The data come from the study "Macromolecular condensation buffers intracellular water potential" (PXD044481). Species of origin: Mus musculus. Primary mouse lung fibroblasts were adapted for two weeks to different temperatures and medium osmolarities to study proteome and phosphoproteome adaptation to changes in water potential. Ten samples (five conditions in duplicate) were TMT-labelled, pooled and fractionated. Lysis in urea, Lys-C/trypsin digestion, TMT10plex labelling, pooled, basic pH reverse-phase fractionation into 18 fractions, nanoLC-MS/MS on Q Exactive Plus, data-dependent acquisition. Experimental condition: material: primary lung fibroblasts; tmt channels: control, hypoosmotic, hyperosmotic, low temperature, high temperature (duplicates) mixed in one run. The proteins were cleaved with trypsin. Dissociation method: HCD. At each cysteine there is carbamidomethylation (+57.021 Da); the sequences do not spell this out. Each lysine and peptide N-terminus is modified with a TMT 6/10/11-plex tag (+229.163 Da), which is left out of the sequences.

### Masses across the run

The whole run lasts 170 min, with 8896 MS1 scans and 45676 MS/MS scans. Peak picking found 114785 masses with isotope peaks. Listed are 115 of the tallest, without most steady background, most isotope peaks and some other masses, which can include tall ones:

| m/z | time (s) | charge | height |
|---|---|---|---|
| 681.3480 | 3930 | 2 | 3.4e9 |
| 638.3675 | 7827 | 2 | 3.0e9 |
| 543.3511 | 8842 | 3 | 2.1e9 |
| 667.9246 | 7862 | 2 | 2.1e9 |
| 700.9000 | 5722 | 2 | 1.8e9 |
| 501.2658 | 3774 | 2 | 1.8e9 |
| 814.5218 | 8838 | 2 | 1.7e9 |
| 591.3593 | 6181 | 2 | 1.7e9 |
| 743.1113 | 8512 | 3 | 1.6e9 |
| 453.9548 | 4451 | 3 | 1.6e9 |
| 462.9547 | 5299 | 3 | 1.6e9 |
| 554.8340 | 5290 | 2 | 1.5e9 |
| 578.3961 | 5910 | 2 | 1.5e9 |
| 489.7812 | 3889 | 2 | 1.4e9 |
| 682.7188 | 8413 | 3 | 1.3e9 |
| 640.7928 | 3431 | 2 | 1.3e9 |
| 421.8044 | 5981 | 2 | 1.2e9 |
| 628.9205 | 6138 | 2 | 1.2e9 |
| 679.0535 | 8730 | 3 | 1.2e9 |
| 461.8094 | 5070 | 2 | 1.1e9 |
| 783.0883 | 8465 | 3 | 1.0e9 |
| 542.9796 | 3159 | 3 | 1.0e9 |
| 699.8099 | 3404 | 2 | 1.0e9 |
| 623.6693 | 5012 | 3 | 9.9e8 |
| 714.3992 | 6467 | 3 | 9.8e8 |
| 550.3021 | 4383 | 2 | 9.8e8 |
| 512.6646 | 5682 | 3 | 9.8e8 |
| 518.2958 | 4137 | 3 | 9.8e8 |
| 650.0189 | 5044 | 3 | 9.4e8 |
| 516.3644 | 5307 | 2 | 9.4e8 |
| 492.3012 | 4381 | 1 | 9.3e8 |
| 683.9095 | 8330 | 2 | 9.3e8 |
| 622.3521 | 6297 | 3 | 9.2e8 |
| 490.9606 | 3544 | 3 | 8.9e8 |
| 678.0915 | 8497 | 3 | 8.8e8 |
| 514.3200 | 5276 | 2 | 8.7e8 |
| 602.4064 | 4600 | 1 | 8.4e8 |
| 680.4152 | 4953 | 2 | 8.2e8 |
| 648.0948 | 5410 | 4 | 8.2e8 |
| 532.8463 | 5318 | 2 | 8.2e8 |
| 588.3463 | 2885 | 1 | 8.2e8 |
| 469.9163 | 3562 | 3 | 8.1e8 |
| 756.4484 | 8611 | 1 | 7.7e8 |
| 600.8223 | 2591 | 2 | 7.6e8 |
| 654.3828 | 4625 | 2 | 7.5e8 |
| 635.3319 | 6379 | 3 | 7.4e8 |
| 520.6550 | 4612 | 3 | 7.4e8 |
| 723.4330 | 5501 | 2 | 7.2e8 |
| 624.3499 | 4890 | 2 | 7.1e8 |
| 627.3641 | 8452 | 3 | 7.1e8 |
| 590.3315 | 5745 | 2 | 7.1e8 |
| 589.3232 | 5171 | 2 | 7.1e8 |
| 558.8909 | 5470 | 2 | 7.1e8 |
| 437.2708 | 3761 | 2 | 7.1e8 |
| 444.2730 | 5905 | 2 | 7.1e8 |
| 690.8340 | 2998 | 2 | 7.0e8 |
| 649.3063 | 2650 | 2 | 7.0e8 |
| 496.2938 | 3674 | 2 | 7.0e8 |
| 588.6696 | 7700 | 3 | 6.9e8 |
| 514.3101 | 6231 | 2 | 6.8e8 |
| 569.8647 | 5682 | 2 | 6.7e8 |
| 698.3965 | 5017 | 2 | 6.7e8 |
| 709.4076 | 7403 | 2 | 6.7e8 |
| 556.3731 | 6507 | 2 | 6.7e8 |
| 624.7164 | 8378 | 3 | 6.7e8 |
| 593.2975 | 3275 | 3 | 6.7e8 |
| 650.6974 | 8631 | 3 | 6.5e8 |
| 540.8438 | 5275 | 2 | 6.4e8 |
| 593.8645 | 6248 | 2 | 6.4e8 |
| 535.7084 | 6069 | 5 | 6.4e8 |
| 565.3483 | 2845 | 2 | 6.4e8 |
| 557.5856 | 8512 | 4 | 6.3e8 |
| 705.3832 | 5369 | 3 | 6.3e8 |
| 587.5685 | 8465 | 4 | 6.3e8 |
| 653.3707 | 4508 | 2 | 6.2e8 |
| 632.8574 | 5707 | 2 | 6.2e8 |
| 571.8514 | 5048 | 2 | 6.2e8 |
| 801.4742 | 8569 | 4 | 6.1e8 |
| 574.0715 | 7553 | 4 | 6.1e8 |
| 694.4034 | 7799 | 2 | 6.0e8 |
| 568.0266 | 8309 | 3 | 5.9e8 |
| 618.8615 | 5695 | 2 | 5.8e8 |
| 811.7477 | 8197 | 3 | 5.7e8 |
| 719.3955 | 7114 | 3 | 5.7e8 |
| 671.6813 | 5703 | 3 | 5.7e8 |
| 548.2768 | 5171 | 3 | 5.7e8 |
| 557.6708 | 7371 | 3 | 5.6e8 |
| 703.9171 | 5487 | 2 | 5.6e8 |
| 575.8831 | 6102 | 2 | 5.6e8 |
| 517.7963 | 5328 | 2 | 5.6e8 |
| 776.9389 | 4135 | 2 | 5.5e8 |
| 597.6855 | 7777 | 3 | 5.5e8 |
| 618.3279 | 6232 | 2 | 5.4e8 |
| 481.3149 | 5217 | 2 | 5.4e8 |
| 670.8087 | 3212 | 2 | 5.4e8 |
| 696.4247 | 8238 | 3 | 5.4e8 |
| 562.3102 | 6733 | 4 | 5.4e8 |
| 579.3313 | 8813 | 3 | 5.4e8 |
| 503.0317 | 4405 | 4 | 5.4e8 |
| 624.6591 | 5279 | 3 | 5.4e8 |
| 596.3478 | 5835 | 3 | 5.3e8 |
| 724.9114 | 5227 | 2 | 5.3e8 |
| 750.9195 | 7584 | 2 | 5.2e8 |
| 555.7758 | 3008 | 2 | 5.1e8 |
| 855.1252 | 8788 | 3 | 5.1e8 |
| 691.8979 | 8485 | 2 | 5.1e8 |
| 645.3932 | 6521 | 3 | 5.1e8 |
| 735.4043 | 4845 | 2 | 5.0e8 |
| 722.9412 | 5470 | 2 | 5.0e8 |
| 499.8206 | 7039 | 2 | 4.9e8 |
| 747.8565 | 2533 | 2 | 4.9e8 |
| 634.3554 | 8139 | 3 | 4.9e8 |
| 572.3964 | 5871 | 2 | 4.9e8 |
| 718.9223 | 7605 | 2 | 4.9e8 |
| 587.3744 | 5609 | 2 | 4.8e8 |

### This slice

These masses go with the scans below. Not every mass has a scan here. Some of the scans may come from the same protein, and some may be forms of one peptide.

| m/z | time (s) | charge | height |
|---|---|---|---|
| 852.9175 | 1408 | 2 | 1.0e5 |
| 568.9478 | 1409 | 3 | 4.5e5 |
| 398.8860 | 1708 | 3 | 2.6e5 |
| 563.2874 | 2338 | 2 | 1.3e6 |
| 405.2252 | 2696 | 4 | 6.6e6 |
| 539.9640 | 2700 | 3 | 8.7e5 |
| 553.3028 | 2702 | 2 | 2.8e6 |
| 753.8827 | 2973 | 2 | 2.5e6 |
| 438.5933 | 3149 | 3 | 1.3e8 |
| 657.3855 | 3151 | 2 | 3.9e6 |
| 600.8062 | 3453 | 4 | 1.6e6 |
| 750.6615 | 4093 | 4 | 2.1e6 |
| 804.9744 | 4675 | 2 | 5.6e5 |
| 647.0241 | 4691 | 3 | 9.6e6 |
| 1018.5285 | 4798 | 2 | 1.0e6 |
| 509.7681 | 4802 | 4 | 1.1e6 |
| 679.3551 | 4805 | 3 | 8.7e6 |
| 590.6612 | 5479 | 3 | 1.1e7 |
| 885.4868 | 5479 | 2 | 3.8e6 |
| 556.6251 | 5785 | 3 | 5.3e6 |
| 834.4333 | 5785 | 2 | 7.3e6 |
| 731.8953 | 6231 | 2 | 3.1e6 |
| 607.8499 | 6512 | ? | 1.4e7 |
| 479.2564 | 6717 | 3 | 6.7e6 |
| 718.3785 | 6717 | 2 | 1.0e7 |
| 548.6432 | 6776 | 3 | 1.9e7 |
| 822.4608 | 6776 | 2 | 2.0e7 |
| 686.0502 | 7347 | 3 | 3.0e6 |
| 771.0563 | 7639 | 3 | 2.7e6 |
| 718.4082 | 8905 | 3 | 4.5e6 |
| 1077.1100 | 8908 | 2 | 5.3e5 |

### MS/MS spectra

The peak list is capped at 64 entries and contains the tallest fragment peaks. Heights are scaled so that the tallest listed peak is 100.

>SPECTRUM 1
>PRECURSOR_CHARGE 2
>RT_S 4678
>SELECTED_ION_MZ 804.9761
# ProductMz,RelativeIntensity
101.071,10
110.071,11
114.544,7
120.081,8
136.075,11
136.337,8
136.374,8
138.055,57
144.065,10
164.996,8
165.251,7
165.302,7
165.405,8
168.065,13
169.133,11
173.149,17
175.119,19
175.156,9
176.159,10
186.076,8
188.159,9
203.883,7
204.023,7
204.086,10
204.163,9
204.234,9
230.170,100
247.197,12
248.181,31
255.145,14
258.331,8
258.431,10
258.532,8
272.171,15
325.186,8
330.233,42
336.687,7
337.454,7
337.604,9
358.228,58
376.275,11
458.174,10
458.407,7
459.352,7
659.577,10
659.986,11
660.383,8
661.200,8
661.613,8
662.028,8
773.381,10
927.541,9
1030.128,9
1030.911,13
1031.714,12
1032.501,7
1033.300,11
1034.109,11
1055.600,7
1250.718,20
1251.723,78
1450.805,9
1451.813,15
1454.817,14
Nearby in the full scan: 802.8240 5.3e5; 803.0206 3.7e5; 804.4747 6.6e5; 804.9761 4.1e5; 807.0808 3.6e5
Proposed peptide: QPVQGSAQVVIPR selected as M+1
Est. probability: 60%
From: Protein Shroom2 (Shroom2, A2ALU4), if the peptide is right
Annotation: 101.071 (immonium Q); 175.119 (y1); 230.170 (cleaved tag); 255.145 (y2-NH3); 272.171 (y2); 330.233 (a1); 358.228 (b1); 1250.718 (y12); 1251.723 (y12 iso1)

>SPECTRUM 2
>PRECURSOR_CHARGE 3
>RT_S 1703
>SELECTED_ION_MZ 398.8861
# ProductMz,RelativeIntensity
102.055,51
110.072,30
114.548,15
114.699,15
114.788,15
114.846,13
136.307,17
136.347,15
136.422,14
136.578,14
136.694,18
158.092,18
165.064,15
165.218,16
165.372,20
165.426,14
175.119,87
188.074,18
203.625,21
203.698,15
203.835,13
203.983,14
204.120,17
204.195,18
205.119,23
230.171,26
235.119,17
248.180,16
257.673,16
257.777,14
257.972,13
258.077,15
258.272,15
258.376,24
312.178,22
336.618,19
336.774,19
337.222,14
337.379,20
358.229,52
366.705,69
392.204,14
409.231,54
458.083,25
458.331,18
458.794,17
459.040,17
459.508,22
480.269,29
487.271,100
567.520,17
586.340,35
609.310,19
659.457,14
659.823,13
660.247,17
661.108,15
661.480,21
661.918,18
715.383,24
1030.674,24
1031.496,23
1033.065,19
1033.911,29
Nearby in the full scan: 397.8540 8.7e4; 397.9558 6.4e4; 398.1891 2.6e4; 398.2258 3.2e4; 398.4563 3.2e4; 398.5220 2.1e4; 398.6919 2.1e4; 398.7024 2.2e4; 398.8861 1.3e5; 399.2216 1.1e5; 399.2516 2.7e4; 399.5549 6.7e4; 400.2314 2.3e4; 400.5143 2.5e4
Proposed peptide: QEVEAPHR
Est. probability: 99%
From: Protein Shroom2 (Shroom2, A2ALU4)
Annotation: 102.055 (immonium E); 110.072 (immonium H); 158.092 (y1-NH3); 175.119 (y1); 205.119 (y3++); 230.171 (cleaved tag); 312.178 (y2); 358.229 (b1); 392.204 (y3-NH3); 409.231 (y3); 480.269 (y4); 487.271 (b2); 586.340 (b3); 609.310 (y5); 715.383 (b4)

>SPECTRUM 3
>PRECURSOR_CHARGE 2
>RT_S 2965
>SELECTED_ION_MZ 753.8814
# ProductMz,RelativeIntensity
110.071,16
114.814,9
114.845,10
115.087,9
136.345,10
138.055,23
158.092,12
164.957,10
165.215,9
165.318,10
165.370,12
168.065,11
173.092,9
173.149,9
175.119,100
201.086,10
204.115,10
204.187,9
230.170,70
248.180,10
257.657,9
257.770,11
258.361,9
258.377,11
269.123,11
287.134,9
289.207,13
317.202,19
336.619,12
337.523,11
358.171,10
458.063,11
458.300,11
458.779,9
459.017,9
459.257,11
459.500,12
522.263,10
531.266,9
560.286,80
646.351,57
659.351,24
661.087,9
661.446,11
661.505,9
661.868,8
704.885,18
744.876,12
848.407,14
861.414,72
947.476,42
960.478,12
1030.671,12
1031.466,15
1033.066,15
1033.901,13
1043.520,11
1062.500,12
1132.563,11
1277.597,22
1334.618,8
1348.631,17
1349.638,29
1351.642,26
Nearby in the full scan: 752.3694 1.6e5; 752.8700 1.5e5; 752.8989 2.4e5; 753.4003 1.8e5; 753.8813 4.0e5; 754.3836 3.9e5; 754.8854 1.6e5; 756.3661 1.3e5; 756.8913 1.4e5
Proposed peptide: SQDVSDVTAAER
Est. probability: 99%
From: Transcription initiation factor TFIID subunit 11 (Taf11, Q99JX1)
Annotation: 158.092 (y1-NH3); 173.092 (internal-TA); 175.119 (y1); 201.086 (internal-AE); 230.170 (cleaved tag); 287.134 (y2-NH3); 289.207 (a1); 317.202 (b1); 358.171 (y3-NH3); 560.286 (b3); 646.351 (y6); 659.351 (b4); 744.876 (p-H2O++); 848.407 (y8); 861.414 (b6); 947.476 (y9); 960.478 (b7); 1043.520 (b8-H2O); 1062.500 (y10); 1132.563 (b9)

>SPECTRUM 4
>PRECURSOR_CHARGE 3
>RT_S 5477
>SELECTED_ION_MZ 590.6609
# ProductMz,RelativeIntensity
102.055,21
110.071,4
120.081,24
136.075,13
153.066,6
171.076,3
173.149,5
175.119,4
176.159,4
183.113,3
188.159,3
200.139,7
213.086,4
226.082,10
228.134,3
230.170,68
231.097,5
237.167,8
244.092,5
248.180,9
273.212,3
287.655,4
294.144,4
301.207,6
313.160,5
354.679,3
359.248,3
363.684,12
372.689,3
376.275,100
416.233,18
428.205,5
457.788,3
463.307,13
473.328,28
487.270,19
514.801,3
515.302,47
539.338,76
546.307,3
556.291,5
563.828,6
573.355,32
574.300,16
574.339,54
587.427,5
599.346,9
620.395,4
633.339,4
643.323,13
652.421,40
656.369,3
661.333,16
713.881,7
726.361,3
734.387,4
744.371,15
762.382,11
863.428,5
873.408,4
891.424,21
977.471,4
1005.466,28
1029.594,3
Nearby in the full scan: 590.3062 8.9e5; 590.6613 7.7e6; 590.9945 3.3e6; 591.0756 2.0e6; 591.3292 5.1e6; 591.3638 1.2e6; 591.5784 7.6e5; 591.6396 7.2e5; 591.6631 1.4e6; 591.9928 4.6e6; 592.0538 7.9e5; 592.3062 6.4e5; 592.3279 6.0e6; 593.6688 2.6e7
Proposed peptide: ADASSTENILYK
Est. probability: 99%
From: Protein Shroom2 (Shroom2, A2ALU4)
Annotation: 102.055 (immonium E); 136.075 (immonium Y); 200.139 (internal-NI-CO); 213.086 (internal-TE-H2O); 226.082 (internal-EN-H2O); 228.134 (internal-NI); 230.170 (cleaved tag); 231.097 (internal-TE); 244.092 (internal-EN); 273.212 (a1); 301.207 (b1); 359.248 (y1-NH3); 376.275 (y1); 416.233 (b2); 487.270 (b3); 539.338 (y2); 546.307 (a4); 556.291 (b4-H2O); 574.300 (b4); 633.339 (a5); 643.323 (b5-H2O); 652.421 (y3); 661.333 (b5); 734.387 (a6); 744.371 (b6-H2O); 762.382 (b6); 863.428 (a7); 873.408 (b7-H2O); 891.424 (b7); 977.471 (a8); 1005.466 (b8)

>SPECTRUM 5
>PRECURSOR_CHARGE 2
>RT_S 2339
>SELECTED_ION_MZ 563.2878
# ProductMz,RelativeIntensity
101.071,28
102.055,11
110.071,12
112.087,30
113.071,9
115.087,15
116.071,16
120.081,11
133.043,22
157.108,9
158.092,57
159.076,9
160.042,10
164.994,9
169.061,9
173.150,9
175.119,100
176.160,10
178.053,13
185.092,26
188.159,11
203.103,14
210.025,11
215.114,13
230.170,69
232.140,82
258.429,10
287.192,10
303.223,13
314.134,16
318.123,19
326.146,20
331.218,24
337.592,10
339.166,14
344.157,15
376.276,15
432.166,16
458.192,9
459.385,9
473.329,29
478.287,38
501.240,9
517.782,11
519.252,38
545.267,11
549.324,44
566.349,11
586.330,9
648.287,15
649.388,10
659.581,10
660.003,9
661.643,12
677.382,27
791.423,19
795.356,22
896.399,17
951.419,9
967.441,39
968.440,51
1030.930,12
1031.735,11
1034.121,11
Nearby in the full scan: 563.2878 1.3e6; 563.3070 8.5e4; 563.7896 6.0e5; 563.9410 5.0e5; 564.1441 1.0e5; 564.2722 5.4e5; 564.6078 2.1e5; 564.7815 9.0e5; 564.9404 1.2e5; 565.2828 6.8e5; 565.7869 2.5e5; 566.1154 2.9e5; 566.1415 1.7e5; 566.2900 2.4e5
Proposed peptide: TFAQNCR
Est. probability: 99%
From: F-box/LRR-repeat protein 20 (Fbxl20, Q9CZV8) (or a close relative)
Annotation: 101.071 (immonium Q); 112.087 (immonium R-NH3); 120.081 (immonium F); 133.043 (immonium C(cam)); 157.108 (y1-H2O); 158.092 (y1-NH3); 175.119 (y1); 230.170 (cleaved tag); 303.223 (a1); 318.123 (y2-NH3); 331.218 (b1); 432.166 (y3-NH3); 478.287 (b2); 549.324 (b3); 648.287 (y5); 649.388 (a4); 677.382 (b4); 791.423 (b5); 795.356 (y6)

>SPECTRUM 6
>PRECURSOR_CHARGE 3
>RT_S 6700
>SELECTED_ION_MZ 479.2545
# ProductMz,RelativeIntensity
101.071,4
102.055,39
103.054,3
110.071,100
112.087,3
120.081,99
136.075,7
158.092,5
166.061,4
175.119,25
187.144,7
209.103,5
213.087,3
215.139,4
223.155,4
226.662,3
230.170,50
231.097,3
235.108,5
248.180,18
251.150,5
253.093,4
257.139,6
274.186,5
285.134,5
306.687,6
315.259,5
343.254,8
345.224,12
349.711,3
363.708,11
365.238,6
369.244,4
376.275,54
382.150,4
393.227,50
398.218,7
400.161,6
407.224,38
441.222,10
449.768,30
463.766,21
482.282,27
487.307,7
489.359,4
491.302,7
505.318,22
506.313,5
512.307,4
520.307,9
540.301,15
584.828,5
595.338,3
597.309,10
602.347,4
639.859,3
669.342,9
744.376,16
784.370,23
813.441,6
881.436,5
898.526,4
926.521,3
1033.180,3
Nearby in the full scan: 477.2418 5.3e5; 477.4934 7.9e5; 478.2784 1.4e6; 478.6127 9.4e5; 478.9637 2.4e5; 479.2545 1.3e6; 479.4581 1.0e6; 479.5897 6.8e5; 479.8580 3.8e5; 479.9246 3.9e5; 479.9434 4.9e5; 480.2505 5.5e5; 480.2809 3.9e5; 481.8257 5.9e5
Proposed peptide: YFEDFEK
Est. probability: 99%
From: DNA polymerase beta (Polb, Q8K409)
Annotation: 102.055 (immonium E); 120.081 (immonium F); 136.075 (immonium Y); 230.170 (cleaved tag); 365.238 (a1); 376.275 (y1); 487.307 (y2-H2O); 505.318 (y2); 512.307 (a2); 540.301 (b2); 669.342 (b3); 784.370 (b4)

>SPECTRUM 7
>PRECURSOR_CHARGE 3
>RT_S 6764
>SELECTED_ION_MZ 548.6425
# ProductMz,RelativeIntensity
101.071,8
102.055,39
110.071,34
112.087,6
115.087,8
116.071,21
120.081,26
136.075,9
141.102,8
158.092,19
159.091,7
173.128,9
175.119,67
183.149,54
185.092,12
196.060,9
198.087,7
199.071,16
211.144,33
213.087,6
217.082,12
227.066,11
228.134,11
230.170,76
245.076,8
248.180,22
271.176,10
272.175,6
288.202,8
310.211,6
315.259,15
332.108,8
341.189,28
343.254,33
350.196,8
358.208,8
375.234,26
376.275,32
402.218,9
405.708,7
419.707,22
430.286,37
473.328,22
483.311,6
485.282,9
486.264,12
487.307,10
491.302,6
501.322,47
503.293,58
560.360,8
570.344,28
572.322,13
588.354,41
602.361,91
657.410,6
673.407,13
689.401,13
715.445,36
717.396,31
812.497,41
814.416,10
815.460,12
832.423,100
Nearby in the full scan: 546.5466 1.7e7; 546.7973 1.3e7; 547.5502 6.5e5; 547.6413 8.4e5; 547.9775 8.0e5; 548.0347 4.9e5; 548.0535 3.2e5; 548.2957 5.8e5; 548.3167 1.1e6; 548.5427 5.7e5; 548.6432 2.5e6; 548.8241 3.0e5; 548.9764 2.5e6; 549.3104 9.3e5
Proposed peptide: LSASEDPLVQSLR
Est. probability: 99%
From: Lanosterol synthase (Lss, Q8BLN5)
Annotation: 101.071 (immonium Q); 102.055 (immonium E); 112.087 (immonium R-NH3); 158.092 (y1-NH3); 175.119 (y1); 183.149 (internal-PL-CO); 185.092 (internal-DP-CO); 199.071 (internal-SE-H2O); 211.144 (internal-PL); 213.087 (internal-DP); 217.082 (internal-SE); 227.066 (internal-ED-H2O); 228.134 (internal-VQ); 230.170 (cleaved tag); 245.076 (internal-ED); 271.176 (y2-NH3); 288.202 (y2); 310.211 (internal-PLV); 315.259 (a1); 332.108 (internal-SED); 343.254 (b1); 358.208 (y3-NH3); 375.234 (y3); 430.286 (b2); 473.328 (a3); 483.311 (b3-H2O); 485.282 (y4-H2O); 486.264 (y4-NH3); 501.322 (b3); 503.293 (y4); 560.360 (a4); 570.344 (b4-H2O); 588.354 (b4); 602.361 (y5); 689.401 (a5); 715.445 (y6); 717.396 (b5); 812.497 (y7); 814.416 (b6-H2O); 832.423 (b6)

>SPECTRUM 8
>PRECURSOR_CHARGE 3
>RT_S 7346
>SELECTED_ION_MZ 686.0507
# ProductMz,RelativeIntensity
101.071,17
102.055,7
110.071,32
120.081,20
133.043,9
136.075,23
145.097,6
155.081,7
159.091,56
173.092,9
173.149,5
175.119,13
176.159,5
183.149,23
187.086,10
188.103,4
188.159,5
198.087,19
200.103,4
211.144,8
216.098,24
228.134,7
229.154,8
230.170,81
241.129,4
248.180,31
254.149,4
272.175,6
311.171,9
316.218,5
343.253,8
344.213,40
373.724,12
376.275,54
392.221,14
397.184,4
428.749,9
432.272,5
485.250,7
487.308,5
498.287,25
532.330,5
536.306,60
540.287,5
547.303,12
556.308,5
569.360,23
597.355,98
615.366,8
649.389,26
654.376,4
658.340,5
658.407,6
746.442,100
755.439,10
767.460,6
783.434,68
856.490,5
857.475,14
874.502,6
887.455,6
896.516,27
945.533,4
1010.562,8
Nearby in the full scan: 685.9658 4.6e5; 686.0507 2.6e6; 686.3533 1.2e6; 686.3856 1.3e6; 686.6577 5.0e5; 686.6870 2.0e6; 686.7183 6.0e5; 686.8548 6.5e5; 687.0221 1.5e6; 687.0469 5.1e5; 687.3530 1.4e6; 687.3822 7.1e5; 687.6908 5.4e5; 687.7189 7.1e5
Proposed peptide: NPGVWLNTAQPLCK
Est. probability: 99%
From: Methyl-CpG-binding domain protein 3 (Mbd3, Q9Z2D8)
Annotation: 101.071 (immonium Q); 133.043 (immonium C(cam)); 145.097 (internal-TA-CO); 155.081 (internal-PG); 159.091 (immonium W); 173.092 (internal-TA); 183.149 (internal-PL-CO); 188.103 (internal-NT-CO); 198.087 (internal-NT-H2O); 200.103 (internal-AQ); 211.144 (internal-PL); 216.098 (internal-NT); 228.134 (internal-LN); 230.170 (cleaved tag); 254.149 (internal-PGV); 316.218 (a1); 344.213 (b1); 373.724 (y4++); 376.275 (y1); 498.287 (b3); 536.306 (y2); 569.360 (a4); 597.355 (b4); 649.389 (y3); 746.442 (y4); 755.439 (a5); 783.434 (b5); 857.475 (y5-NH3); 874.502 (y5); 896.516 (b6); 945.533 (y6); 1010.562 (b7)

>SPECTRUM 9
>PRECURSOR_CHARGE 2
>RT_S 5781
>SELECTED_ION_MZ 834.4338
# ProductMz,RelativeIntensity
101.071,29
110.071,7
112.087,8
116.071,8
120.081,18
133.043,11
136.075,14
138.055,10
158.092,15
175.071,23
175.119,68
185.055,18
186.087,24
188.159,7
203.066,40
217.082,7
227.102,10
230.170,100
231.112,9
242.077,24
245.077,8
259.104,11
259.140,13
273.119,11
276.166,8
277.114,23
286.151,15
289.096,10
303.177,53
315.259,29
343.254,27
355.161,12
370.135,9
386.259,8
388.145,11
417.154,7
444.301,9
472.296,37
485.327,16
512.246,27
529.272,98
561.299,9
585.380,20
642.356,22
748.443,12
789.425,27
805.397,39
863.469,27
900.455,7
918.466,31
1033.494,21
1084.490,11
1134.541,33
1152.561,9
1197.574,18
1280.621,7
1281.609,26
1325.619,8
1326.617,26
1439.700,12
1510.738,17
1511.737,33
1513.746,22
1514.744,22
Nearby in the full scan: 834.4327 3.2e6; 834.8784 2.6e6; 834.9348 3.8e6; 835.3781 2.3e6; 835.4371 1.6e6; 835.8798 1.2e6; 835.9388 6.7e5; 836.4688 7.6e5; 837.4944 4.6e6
Proposed peptide: IELYDCQQITR
Est. probability: 99%
From: F-box/LRR-repeat protein 20 (Fbxl20, Q9CZV8)
Annotation: 101.071 (immonium Q); 112.087 (immonium R-NH3); 133.043 (immonium C(cam)); 136.075 (immonium Y); 158.092 (y1-NH3); 175.119 (y1); 230.170 (cleaved tag); 259.140 (y2-NH3); 276.166 (y2); 315.259 (a1); 343.254 (b1); 417.154 (internal-CQQ); 444.301 (a2); 472.296 (b2); 585.380 (b3); 748.443 (b4); 805.397 (y6); 863.469 (b5); 1134.541 (b7-NH3); 1325.619 (y10)

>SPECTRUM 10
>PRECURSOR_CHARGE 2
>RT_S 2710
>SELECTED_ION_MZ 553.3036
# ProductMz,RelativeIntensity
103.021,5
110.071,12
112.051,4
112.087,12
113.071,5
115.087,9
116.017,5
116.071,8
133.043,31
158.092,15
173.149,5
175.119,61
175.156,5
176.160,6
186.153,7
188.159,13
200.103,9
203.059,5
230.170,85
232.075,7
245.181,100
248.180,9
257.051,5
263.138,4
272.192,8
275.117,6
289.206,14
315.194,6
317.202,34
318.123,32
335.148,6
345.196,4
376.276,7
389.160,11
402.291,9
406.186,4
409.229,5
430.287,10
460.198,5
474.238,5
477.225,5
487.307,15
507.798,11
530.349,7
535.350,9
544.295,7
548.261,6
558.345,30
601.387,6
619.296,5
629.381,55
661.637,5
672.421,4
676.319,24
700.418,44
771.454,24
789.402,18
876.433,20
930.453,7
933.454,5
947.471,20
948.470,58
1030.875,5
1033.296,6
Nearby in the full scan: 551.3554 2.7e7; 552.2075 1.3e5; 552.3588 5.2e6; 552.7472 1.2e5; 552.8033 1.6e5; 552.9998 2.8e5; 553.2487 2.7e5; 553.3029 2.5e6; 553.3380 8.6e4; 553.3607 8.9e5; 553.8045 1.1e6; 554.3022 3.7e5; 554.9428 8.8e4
Proposed peptide: SLGAAAACR
Est. probability: 99%
From: Zinc transporter ZIP13 (Slc39a13, Q8BZH0)
Annotation: 112.087 (immonium R-NH3); 133.043 (immonium C(cam)); 158.092 (y1-NH3); 175.119 (y1); 200.103 (internal-GAA); 230.170 (cleaved tag); 232.075 (internal-AC); 289.206 (a1); 317.202 (b1); 318.123 (y2-NH3); 335.148 (y2); 389.160 (y3-NH3); 402.291 (a2); 406.186 (y3); 430.287 (b2); 460.198 (y4-NH3); 477.225 (y4); 487.307 (b3); 530.349 (a4); 544.295 (p-H2O++); 548.261 (y5); 558.345 (b4); 601.387 (a5); 619.296 (y6); 629.381 (b5); 672.421 (a6); 676.319 (y7); 700.418 (b6); 771.454 (b7); 789.402 (y8)

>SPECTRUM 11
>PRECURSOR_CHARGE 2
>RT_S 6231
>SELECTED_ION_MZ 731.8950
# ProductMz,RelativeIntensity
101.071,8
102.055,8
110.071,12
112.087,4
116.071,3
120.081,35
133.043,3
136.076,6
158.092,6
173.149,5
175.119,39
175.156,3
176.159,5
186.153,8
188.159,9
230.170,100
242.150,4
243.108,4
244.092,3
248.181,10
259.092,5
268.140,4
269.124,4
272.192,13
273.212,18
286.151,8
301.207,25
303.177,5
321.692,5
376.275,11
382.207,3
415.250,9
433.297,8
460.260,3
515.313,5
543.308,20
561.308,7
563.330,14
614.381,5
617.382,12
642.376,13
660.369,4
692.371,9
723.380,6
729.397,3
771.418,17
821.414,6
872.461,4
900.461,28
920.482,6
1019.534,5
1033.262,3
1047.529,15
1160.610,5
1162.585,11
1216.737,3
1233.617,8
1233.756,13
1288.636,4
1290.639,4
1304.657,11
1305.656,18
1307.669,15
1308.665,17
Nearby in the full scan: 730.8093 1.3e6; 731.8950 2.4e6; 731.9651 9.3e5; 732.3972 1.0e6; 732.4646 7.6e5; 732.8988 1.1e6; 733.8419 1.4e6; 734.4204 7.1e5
Proposed peptide: ANQVEEFLQR
Est. probability: 99%
From: Serine/threonine-protein kinase Nek1 (Nek1, P51954)
Annotation: 101.071 (immonium Q); 102.055 (immonium E); 112.087 (immonium R-NH3); 120.081 (immonium F); 158.092 (y1-NH3); 175.119 (y1); 230.170 (cleaved tag); 242.150 (internal-LQ); 243.108 (internal-NQ); 259.092 (internal-EE); 273.212 (a1); 286.151 (y2-NH3); 301.207 (b1); 303.177 (y2); 415.250 (b2); 515.313 (a3); 543.308 (b3); 563.330 (y4); 614.381 (a4); 642.376 (b4); 692.371 (y5); 723.380 (p-NH3++); 771.418 (b5); 821.414 (y6); 872.461 (a6); 900.461 (b6); 920.482 (y7); 1019.534 (a7); 1047.529 (b7); 1160.610 (b8); 1162.585 (y9)

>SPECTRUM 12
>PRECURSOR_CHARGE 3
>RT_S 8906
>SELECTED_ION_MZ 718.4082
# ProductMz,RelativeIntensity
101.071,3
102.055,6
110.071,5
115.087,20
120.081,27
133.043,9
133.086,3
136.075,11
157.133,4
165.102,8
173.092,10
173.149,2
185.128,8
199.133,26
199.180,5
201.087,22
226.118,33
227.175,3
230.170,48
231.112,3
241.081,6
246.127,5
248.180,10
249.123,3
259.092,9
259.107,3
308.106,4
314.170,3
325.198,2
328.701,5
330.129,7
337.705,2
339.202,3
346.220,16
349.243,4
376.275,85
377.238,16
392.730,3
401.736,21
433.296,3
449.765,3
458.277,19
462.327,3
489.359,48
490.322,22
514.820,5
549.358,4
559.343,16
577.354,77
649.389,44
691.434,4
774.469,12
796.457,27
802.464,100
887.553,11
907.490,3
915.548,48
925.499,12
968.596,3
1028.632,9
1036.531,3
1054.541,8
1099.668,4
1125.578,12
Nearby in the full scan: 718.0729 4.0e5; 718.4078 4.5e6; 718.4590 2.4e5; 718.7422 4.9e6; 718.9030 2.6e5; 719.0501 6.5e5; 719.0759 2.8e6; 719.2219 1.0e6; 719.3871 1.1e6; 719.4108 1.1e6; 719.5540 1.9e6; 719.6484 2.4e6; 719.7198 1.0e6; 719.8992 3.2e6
Proposed peptide: FLSPQLIAEEFCLK
Est. probability: 99%
From: Serine/threonine-protein kinase Nek1 (Nek1, P51954)
Annotation: 101.071 (immonium Q); 102.055 (immonium E); 120.081 (immonium F); 133.043 (immonium C(cam)); 157.133 (internal-IA-CO); 173.092 (internal-AE-CO); 185.128 (internal-IA); 199.180 (internal-LI-CO); 201.087 (internal-AE); 226.118 (internal-PQ); 227.175 (internal-LI); 230.170 (cleaved tag); 241.081 (internal-EE-H2O); 259.092 (internal-EE); 308.106 (internal-FC); 314.170 (internal-IAE); 325.198 (y3++); 330.129 (internal-AEE); 339.202 (internal-PQL); 349.243 (a1); 376.275 (y1); 377.238 (b1); 462.327 (a2); 489.359 (y2); 490.322 (b2); 549.358 (a3); 559.343 (b3-H2O); 577.354 (b3); 649.389 (y3); 774.469 (a5); 796.457 (y4); 802.464 (b5); 887.553 (a6); 907.490 (y5-H2O); 915.548 (b6); 925.499 (y5); 1028.632 (b7); 1036.531 (y6-H2O); 1054.541 (y6); 1099.668 (b8); 1125.578 (y7)

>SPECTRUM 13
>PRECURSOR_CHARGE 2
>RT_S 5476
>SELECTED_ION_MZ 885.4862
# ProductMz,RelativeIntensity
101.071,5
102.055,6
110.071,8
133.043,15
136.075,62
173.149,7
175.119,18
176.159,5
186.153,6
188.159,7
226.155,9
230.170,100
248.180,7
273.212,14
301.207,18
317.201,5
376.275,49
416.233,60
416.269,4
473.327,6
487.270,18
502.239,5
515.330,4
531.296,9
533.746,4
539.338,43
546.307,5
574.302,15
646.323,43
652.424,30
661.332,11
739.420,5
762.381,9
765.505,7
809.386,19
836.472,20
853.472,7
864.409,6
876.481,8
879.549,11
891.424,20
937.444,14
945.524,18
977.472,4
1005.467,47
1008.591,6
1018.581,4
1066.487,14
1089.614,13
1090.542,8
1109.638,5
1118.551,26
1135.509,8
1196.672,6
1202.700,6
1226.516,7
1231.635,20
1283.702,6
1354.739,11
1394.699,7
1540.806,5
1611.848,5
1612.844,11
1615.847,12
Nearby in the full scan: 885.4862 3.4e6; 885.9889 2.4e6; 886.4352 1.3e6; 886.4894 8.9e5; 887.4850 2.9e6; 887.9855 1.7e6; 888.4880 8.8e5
Same neutral mass as scan 4, in a different charge state and at about the same time. Shared peaks include that scan's b4, b5, b6, b7, b8, y1, y2 and y3.
Proposed peptide: ADASSTENILYK
Est. probability: 99%
From: Protein Shroom2 (Shroom2, A2ALU4)
Annotation: 102.055 (immonium E); 136.075 (immonium Y); 230.170 (cleaved tag); 273.212 (a1); 301.207 (b1); 376.275 (y1); 416.233 (b2); 487.270 (b3); 539.338 (y2); 546.307 (a4); 574.302 (b4); 652.424 (y3); 661.332 (b5); 762.381 (b6); 765.505 (y4); 876.481 (p-H2O++); 879.549 (y5); 891.424 (b7); 977.472 (a8); 1005.467 (b8); 1008.591 (y6); 1109.638 (y7); 1118.551 (b9); 1196.672 (y8); 1231.635 (b10); 1283.702 (y9); 1354.739 (y10); 1394.699 (b11)

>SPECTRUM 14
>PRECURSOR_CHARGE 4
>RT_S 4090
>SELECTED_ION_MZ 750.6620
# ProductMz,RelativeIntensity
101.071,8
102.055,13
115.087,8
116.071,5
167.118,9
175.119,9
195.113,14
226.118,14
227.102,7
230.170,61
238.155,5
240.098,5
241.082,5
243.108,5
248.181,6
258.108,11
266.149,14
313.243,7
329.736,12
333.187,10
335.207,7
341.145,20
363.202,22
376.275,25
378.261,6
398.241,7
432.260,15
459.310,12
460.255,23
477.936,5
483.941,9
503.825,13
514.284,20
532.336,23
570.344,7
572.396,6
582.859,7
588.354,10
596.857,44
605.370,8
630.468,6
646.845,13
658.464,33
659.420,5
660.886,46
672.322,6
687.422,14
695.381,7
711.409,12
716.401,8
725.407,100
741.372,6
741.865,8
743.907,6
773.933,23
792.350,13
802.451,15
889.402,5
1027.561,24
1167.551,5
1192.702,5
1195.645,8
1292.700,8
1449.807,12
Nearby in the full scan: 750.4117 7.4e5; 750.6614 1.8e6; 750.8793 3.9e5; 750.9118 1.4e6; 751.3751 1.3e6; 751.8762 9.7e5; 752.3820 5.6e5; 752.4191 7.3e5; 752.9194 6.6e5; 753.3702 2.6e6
Proposed peptide: AKPPPGGEQEPPPPAPQDVEM(ox)K
Est. probability: 90%
From: 26S proteasome non-ATPase regulatory subunit 3 (Psmd3, P14685)
Annotation: 101.071 (immonium Q); 102.055 (immonium E); 167.118 (internal-PP-CO); 195.113 (internal-PP); 226.118 (internal-PQ); 227.102 (internal-EP); 230.170 (cleaved tag); 240.098 (internal-EQ-H2O); 258.108 (internal-EQ); 266.149 (internal-PPA); 329.736 (b2++); 341.145 (internal-PQD); 363.202 (internal-PPPA); 376.275 (y1); 378.261 (b3++); 459.310 (y2-CH4SO); 460.255 (internal-PPPPA); 503.825 (b6++); 532.336 (b7++); 588.354 (y3-CH4SO); 596.857 (b8++); 630.468 (a2); 658.464 (b2); 660.886 (b9++); 687.422 (y4-CH4SO); 716.401 (b10-H2O++); 725.407 (b10++); 773.933 (b11++); 802.451 (y5-CH4SO); 1027.561 (y7-CH4SO); 1192.702 (b8); 1195.645 (y9-CH4SO); 1292.700 (y10-CH4SO); 1449.807 (b10)

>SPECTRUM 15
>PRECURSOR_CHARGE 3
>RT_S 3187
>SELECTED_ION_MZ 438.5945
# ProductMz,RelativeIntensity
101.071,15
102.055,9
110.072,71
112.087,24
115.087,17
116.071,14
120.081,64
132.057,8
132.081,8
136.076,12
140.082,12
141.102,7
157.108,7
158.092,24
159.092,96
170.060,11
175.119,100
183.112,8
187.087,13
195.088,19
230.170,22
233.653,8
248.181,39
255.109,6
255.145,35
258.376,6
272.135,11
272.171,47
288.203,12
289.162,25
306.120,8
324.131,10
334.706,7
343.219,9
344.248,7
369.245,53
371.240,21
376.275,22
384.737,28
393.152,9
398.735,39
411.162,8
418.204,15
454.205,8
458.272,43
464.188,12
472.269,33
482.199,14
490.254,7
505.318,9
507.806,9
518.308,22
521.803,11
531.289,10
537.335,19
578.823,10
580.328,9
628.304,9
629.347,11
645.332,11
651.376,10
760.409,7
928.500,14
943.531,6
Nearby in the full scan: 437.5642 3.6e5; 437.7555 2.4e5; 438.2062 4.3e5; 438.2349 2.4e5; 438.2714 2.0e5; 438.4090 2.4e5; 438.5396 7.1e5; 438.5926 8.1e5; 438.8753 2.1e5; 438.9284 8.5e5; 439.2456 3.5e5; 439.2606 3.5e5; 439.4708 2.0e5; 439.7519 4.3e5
Proposed peptide: RPANQFVPR
Est. probability: 99%
From: Casein kinase II subunit beta (Csnk2b, P67871)
Annotation: 101.071 (immonium Q); 112.087 (immonium R-NH3); 120.081 (immonium F); 157.108 (y1-H2O); 158.092 (y1-NH3); 175.119 (y1); 230.170 (cleaved tag); 233.653 (b2-NH3++); 255.145 (y2-NH3); 272.171 (y2); 334.706 (b4++); 371.240 (y3); 398.735 (b5++); 472.269 (b6++); 518.308 (y4); 521.803 (b7++); 537.335 (b3-NH3); 651.376 (b4-NH3); 760.409 (y6); 928.500 (y8); 943.531 (b6)

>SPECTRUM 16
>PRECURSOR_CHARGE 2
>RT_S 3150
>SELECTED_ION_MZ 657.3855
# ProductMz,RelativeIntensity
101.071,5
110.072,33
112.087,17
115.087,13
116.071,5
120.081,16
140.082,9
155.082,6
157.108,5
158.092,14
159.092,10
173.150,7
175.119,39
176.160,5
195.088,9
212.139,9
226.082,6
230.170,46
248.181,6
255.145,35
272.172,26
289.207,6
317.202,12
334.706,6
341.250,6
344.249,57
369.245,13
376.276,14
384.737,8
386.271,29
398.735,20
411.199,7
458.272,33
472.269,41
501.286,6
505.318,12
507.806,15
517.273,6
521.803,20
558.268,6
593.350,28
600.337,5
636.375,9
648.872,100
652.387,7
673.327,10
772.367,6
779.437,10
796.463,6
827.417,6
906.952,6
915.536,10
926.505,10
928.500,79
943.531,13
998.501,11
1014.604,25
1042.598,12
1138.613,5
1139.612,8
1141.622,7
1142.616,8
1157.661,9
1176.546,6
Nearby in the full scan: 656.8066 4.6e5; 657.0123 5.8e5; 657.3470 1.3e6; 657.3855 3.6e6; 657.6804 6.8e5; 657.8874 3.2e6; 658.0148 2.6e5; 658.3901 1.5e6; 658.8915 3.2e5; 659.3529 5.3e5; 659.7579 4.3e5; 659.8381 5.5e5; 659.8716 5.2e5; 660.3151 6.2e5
Same neutral mass as scan 15, in a different charge state. Recurring here: that scan's b4++, b5++, b6, b6++, b7++, y1, y2 and y8.
Proposed peptide: RPANQFVPR
Est. probability: 99%
From: Casein kinase II subunit beta (Csnk2b, P67871)
Annotation: 101.071 (immonium Q); 112.087 (immonium R-NH3); 120.081 (immonium F); 157.108 (y1-H2O); 158.092 (y1-NH3); 175.119 (y1); 230.170 (cleaved tag); 255.145 (y2-NH3); 272.172 (y2); 334.706 (b4++); 386.271 (b1); 398.735 (b5++); 411.199 (internal-PANQ); 472.269 (b6++); 501.286 (y4-NH3); 521.803 (b7++); 558.268 (internal-PANQF); 648.872 (p-NH3++); 779.437 (b5-NH3); 796.463 (b5); 915.536 (a6); 926.505 (b6-NH3); 928.500 (y8); 943.531 (b6); 1014.604 (a7); 1042.598 (b7)

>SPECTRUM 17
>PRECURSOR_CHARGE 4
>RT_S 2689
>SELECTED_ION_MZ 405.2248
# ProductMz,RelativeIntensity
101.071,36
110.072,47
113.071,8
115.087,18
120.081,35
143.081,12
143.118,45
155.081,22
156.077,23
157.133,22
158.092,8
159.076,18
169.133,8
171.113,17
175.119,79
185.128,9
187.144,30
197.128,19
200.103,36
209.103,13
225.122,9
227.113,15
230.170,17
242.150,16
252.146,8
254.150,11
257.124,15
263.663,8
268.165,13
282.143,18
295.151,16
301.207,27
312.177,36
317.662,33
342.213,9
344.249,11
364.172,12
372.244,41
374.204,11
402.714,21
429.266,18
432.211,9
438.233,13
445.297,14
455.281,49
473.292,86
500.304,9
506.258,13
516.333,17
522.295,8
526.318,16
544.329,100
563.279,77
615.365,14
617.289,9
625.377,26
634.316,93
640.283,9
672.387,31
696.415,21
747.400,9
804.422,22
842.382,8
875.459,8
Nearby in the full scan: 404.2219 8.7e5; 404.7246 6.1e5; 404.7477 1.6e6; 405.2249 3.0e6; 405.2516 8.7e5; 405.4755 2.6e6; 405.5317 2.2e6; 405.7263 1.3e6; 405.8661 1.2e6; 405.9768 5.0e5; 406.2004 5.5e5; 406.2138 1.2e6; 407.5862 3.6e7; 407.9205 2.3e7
Proposed peptide: AATAAGAAGLAGGHHR
Est. probability: 99%
From: General transcription factor IIE subunit 1 (Gtf2e1, Q9D0D5)
Annotation: 110.072 (immonium H); 115.087 (internal-AA-CO); 143.081 (internal-AA); 143.118 (internal-GL-CO); 157.133 (internal-LA-CO); 158.092 (y1-NH3); 171.113 (internal-GL); 175.119 (y1); 185.128 (internal-LA); 200.103 (internal-AAG); 225.122 (y3++); 230.170 (cleaved tag); 242.150 (internal-AGL); 257.124 (internal-GAAG); 282.143 (y5++); 295.151 (y2-NH3); 301.207 (b1); 312.177 (y2); 317.662 (y6++); 344.249 (a2); 372.244 (b2); 374.204 (y7++); 402.714 (y8++); 432.211 (y3-NH3); 438.233 (y9++); 445.297 (a3); 455.281 (b3-H2O); 473.292 (b3); 506.258 (y4); 516.333 (a4); 526.318 (b4-H2O); 544.329 (b4); 563.279 (y5); 615.365 (b5); 617.289 (y6-NH3); 634.316 (y6); 672.387 (b6); 747.400 (y7); 804.422 (y8); 875.459 (y9)

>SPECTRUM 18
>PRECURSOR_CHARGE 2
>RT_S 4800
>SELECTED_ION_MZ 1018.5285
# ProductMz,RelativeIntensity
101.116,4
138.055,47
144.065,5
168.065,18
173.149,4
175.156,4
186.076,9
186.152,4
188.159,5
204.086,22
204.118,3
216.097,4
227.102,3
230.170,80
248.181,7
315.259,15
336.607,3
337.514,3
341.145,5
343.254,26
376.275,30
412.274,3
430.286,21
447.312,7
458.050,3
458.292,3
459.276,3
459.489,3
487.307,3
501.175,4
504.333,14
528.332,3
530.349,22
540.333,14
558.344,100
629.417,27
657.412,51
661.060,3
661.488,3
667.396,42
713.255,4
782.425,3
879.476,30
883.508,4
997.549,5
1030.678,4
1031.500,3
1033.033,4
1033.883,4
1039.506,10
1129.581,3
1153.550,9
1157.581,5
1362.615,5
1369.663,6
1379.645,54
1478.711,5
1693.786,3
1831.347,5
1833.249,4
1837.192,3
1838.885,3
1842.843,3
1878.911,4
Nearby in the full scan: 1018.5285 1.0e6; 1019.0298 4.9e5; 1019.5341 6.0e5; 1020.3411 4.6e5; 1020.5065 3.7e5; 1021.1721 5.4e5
Proposed peptide: LSQVPENCPDYQK
Est. probability: 99%
From: Lanosterol synthase (Lss, Q8BLN5)
Annotation: 216.097 (internal-SQ); 227.102 (internal-PE); 230.170 (cleaved tag); 315.259 (a1); 341.145 (internal-PEN); 343.254 (b1); 376.275 (y1); 412.274 (b2-H2O); 430.286 (b2); 487.307 (y2-NH3); 501.175 (internal-PENC); 504.333 (y2); 530.349 (a3); 540.333 (b3-H2O); 558.344 (b3); 629.417 (a4); 657.412 (b4); 667.396 (y3); 713.255 (internal-PENCPD); 782.425 (y4); 879.476 (y5); 883.508 (b6); 997.549 (b7); 1039.506 (y6); 1129.581 (a8); 1153.550 (y7); 1157.581 (b8); 1362.615 (y9-NH3); 1369.663 (b10); 1379.645 (y9); 1478.711 (y10)

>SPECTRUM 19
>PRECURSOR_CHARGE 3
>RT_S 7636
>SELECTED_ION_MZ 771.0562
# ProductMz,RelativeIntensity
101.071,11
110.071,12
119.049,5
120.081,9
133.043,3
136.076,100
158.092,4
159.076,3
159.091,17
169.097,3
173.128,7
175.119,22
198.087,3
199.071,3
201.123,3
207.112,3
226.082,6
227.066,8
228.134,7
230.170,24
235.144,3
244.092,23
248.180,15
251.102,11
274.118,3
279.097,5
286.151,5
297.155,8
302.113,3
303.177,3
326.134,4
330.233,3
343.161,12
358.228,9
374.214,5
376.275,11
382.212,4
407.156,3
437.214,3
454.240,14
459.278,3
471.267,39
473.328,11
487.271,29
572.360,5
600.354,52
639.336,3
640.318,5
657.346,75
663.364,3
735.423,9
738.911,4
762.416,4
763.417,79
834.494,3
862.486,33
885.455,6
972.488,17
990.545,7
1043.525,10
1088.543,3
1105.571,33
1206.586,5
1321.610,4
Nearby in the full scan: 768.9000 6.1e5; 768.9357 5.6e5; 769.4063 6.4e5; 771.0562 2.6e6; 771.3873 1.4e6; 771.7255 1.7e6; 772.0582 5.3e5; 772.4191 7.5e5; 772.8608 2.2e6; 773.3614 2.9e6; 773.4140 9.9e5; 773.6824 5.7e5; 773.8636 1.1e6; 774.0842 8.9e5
Proposed peptide: QELYVQDYASIDWPAQR
Est. probability: 99%
From: Lanosterol synthase (Lss, Q8BLN5)
Annotation: 101.071 (immonium Q); 136.076 (immonium Y); 158.092 (y1-NH3); 159.076 (internal-AS); 159.091 (immonium W); 169.097 (internal-PA); 173.128 (internal-SI-CO); 175.119 (y1); 201.123 (internal-SI); 228.134 (internal-VQ); 230.170 (cleaved tag); 244.092 (internal-QD); 251.102 (internal-DY-CO); 274.118 (internal-DW-CO); 279.097 (internal-DY); 286.151 (y2-NH3); 297.155 (internal-PAQ); 302.113 (internal-DW); 303.177 (y2); 330.233 (a1); 343.161 (internal-VQD); 358.228 (b1); 374.214 (y3); 407.156 (internal-QDY); 454.240 (y4-NH3); 459.278 (a2); 471.267 (y4); 487.271 (b2); 572.360 (a3); 600.354 (b3); 640.318 (y5-NH3); 657.346 (y5); 735.423 (a4); 763.417 (b4); 834.494 (a5); 862.486 (b5); 885.455 (y7); 972.488 (y8); 990.545 (b6); 1043.525 (y9); 1088.543 (b7-NH3); 1105.571 (b7); 1206.586 (y10); 1321.610 (y11)

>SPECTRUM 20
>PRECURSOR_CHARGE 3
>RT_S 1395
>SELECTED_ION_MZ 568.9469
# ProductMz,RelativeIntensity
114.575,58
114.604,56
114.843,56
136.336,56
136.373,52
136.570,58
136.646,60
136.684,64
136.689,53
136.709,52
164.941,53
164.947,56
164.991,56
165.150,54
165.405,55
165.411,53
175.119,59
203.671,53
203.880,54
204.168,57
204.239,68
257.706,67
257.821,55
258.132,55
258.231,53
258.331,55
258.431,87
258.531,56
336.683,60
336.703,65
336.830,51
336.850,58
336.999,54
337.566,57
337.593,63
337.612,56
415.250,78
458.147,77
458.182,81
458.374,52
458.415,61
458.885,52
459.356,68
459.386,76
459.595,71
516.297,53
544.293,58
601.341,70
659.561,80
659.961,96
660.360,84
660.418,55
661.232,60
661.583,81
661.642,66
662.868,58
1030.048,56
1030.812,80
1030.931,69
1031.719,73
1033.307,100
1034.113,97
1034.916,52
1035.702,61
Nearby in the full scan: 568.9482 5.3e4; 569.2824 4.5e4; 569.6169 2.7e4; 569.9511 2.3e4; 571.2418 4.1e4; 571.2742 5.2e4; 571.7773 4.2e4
Proposed peptide: GQECGSQQAVQQR
Est. probability: 90%
From: Paladin (Pald1, P70261)
Annotation: 175.119 (y1); 415.250 (b2); 516.297 (a3); 544.293 (b3); 601.341 (y5)

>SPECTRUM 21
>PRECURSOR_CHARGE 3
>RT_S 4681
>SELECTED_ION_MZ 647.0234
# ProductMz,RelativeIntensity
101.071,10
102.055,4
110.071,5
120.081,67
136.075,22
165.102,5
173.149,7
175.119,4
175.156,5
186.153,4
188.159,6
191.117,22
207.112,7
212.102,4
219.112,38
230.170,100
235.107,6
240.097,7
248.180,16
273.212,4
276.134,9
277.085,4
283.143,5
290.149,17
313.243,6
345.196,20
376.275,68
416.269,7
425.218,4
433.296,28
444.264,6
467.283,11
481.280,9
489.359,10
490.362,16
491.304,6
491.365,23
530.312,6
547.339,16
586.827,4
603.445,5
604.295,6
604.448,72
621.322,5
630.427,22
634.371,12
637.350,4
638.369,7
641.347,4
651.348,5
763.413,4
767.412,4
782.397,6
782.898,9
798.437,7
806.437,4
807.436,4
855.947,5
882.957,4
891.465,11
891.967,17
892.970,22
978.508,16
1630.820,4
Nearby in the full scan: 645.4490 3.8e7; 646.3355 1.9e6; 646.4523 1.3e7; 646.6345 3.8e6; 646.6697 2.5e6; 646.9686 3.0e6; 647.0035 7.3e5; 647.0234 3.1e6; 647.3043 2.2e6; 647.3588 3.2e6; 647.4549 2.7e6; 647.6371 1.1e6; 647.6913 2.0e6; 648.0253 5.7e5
Proposed peptide: DVCKPNEFDK
Est. probability: 99%
From: Protein Shroom2 (Shroom2, A2ALU4)
Annotation: 102.055 (immonium E); 120.081 (immonium F); 230.170 (cleaved tag); 345.196 (b1); 376.275 (y1); 416.269 (a2); 444.264 (b2); 481.280 (b4++); 491.304 (y2); 586.827 (b6++); 604.295 (b3); 638.369 (y3); 641.347 (p-NH3+++); 651.348 (b7++); 767.412 (y4); 782.397 (b9++); 782.898 (b9++ iso1); 978.508 (y6)

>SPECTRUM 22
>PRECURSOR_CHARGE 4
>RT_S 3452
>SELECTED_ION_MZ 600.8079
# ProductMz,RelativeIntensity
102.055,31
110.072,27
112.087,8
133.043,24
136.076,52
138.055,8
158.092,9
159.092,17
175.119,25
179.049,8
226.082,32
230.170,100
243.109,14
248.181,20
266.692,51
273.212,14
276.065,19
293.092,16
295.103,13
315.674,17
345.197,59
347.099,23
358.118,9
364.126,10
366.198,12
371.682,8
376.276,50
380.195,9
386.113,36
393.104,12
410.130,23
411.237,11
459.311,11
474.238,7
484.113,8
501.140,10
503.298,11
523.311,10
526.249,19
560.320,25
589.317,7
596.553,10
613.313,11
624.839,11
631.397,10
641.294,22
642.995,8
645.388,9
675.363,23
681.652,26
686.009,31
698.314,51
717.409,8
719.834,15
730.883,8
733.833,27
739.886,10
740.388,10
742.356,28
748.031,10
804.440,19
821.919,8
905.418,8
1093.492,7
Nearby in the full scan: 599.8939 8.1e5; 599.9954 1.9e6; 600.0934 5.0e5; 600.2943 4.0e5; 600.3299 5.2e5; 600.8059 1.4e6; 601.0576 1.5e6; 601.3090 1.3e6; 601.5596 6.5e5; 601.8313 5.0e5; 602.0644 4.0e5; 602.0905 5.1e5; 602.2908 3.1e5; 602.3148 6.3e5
Proposed peptide: DEREYETENAISSDRK
Est. probability: 99%
From: Serine/threonine-protein kinase Nek1 (Nek1, P51954)
Annotation: 102.055 (immonium E); 112.087 (immonium R-NH3); 136.076 (immonium Y); 230.170 (cleaved tag); 266.692 (y2++); 315.674 (b3++); 345.197 (b1); 371.682 (b4-NH3++); 376.276 (y1); 380.195 (b4++); 411.237 (y5++); 474.238 (b2); 503.298 (y7++); 526.249 (b6++); 560.320 (y8++); 596.553 (p-NH3++++); 613.313 (b3-NH3); 624.839 (y9++); 641.294 (b8++); 642.995 (y14+++); 675.363 (y10++); 686.009 (y15+++); 698.314 (b9++); 717.409 (y4-NH3); 730.883 (y11-H2O++); 733.833 (b10++); 739.886 (y11++); 740.388 (y11++ iso1); 742.356 (b4-NH3); 804.440 (y5-NH3); 905.418 (b5-NH3)

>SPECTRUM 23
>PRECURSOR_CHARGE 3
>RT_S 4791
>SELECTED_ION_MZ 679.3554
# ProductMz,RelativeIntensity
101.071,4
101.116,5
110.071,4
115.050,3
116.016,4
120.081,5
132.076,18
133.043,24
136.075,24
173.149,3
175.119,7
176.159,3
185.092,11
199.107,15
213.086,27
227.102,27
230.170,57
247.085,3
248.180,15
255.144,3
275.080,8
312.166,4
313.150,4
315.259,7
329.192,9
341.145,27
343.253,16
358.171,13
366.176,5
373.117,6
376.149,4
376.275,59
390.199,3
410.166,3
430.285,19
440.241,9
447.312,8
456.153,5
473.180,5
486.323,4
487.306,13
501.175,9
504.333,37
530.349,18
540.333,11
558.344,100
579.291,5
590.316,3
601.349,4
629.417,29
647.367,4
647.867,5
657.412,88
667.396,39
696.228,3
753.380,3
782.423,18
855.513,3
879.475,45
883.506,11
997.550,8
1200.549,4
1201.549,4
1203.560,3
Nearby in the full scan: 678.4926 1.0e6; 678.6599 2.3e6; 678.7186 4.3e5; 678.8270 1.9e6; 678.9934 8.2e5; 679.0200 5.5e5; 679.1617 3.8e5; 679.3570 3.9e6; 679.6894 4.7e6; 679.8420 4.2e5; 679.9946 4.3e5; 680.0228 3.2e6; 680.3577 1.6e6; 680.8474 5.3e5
Same neutral mass as scan 18, at another charge and at about the same time. Shared peaks include that scan's b4, b6, b7, y1, y2, y3, y4 and y5.
Proposed peptide: LSQVPENCPDYQK
Est. probability: 99%
From: Lanosterol synthase (Lss, Q8BLN5)
Annotation: 101.071 (immonium Q); 133.043 (immonium C(cam)); 136.075 (immonium Y); 185.092 (internal-PD-CO); 199.107 (internal-PE-CO); 213.086 (internal-PD); 227.102 (internal-PE); 230.170 (cleaved tag); 247.085 (internal-NC-CO); 275.080 (internal-NC); 315.259 (a1); 341.145 (internal-PEN); 343.253 (b1); 373.117 (internal-CPD); 376.149 (internal-PDY); 376.275 (y1); 430.285 (b2); 440.241 (y5++); 486.323 (y2-H2O); 487.306 (y2-NH3); 501.175 (internal-PENC); 504.333 (y2); 530.349 (a3); 540.333 (b3-H2O); 558.344 (b3); 629.417 (a4); 657.412 (b4); 667.396 (y3); 782.423 (y4); 855.513 (a6); 879.475 (y5); 883.506 (b6); 997.550 (b7)

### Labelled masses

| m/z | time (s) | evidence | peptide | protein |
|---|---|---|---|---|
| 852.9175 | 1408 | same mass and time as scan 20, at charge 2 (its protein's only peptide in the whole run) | GQECGSQQAVQQR | Pald1 (rests on one peptide) |
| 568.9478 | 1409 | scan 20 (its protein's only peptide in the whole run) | GQECGSQQAVQQR | Pald1 (rests on one peptide) |
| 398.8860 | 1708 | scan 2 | QEVEAPHR | Shroom2 |
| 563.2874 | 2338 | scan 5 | TFAQNCR | Fbxl20 (or a close relative) |
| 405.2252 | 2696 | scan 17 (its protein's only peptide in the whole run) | AATAAGAAGLAGGHHR | Gtf2e1 (rests on one peptide) |
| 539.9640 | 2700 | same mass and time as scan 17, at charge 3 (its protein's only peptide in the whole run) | AATAAGAAGLAGGHHR | Gtf2e1 (rests on one peptide) |
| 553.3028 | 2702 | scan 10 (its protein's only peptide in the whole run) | SLGAAAACR | Slc39a13 (rests on one peptide) |
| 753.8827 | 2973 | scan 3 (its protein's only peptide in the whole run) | SQDVSDVTAAER | Taf11 (rests on one peptide) |
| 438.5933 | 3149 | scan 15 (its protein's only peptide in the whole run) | RPANQFVPR | Csnk2b (rests on one peptide) |
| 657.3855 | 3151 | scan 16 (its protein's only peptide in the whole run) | RPANQFVPR | Csnk2b (rests on one peptide) |
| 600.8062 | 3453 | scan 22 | DEREYETENAISSDRK | Nek1 |
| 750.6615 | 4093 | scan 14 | AKPPPGGEQEPPPPAPQDVEM(ox)K | Psmd3 |
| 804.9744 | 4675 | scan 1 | QPVQGSAQVVIPR selected as M+1 (uncertain) | Shroom2, if the peptide is right |
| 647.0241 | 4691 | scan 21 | DVCKPNEFDK | Shroom2 |
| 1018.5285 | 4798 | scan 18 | LSQVPENCPDYQK | Lss |
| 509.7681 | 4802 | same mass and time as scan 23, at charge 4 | LSQVPENCPDYQK | Lss |
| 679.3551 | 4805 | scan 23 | LSQVPENCPDYQK | Lss |
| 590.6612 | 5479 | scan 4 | ADASSTENILYK | Shroom2 |
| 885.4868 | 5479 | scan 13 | ADASSTENILYK | Shroom2 |
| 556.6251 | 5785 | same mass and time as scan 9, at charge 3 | IELYDCQQITR | Fbxl20 |
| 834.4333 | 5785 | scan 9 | IELYDCQQITR | Fbxl20 |
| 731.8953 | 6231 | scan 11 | ANQVEEFLQR | Nek1 |
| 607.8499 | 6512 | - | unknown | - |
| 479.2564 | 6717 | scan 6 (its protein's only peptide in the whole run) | YFEDFEK | Polb (rests on one peptide) |
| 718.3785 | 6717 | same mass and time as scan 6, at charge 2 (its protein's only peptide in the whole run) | YFEDFEK | Polb (rests on one peptide) |
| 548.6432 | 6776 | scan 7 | LSASEDPLVQSLR | Lss |
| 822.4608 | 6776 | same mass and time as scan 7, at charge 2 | LSASEDPLVQSLR | Lss |
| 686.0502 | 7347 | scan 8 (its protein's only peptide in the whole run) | NPGVWLNTAQPLCK | Mbd3 (rests on one peptide) |
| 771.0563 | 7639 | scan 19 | QELYVQDYASIDWPAQR | Lss |
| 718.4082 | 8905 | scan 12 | FLSPQLIAEEFCLK | Nek1 |
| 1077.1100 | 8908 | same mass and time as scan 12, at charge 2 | FLSPQLIAEEFCLK | Nek1 |

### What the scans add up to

- Scans 2, 4, 13 and 21: 3 peptides of Protein Shroom2 (Shroom2, A2ALU4). These scans cover residues 232-243, 1136-1143 and 1343-1352 of its 1481 residues. Scan 1 may belong here too.
- Scans 5 and 9: 2 peptides of F-box/LRR-repeat protein 20 (Fbxl20, Q9CZV8). These scans cover residues 111-117 and 384-394 of its 436 residues. 1 of the peptides could also come from a close relative.
- Scans 7, 18, 19 and 23: 3 peptides of Lanosterol synthase (Lss, Q8BLN5). These scans cover residues 249-278 and 421-433 of its 733 residues.
- Scans 11, 12 and 22: 3 peptides of Serine/threonine-protein kinase Nek1 (Nek1, P51954). These scans cover residues 265-278, 486-495 and 695-710 of its 1203 residues.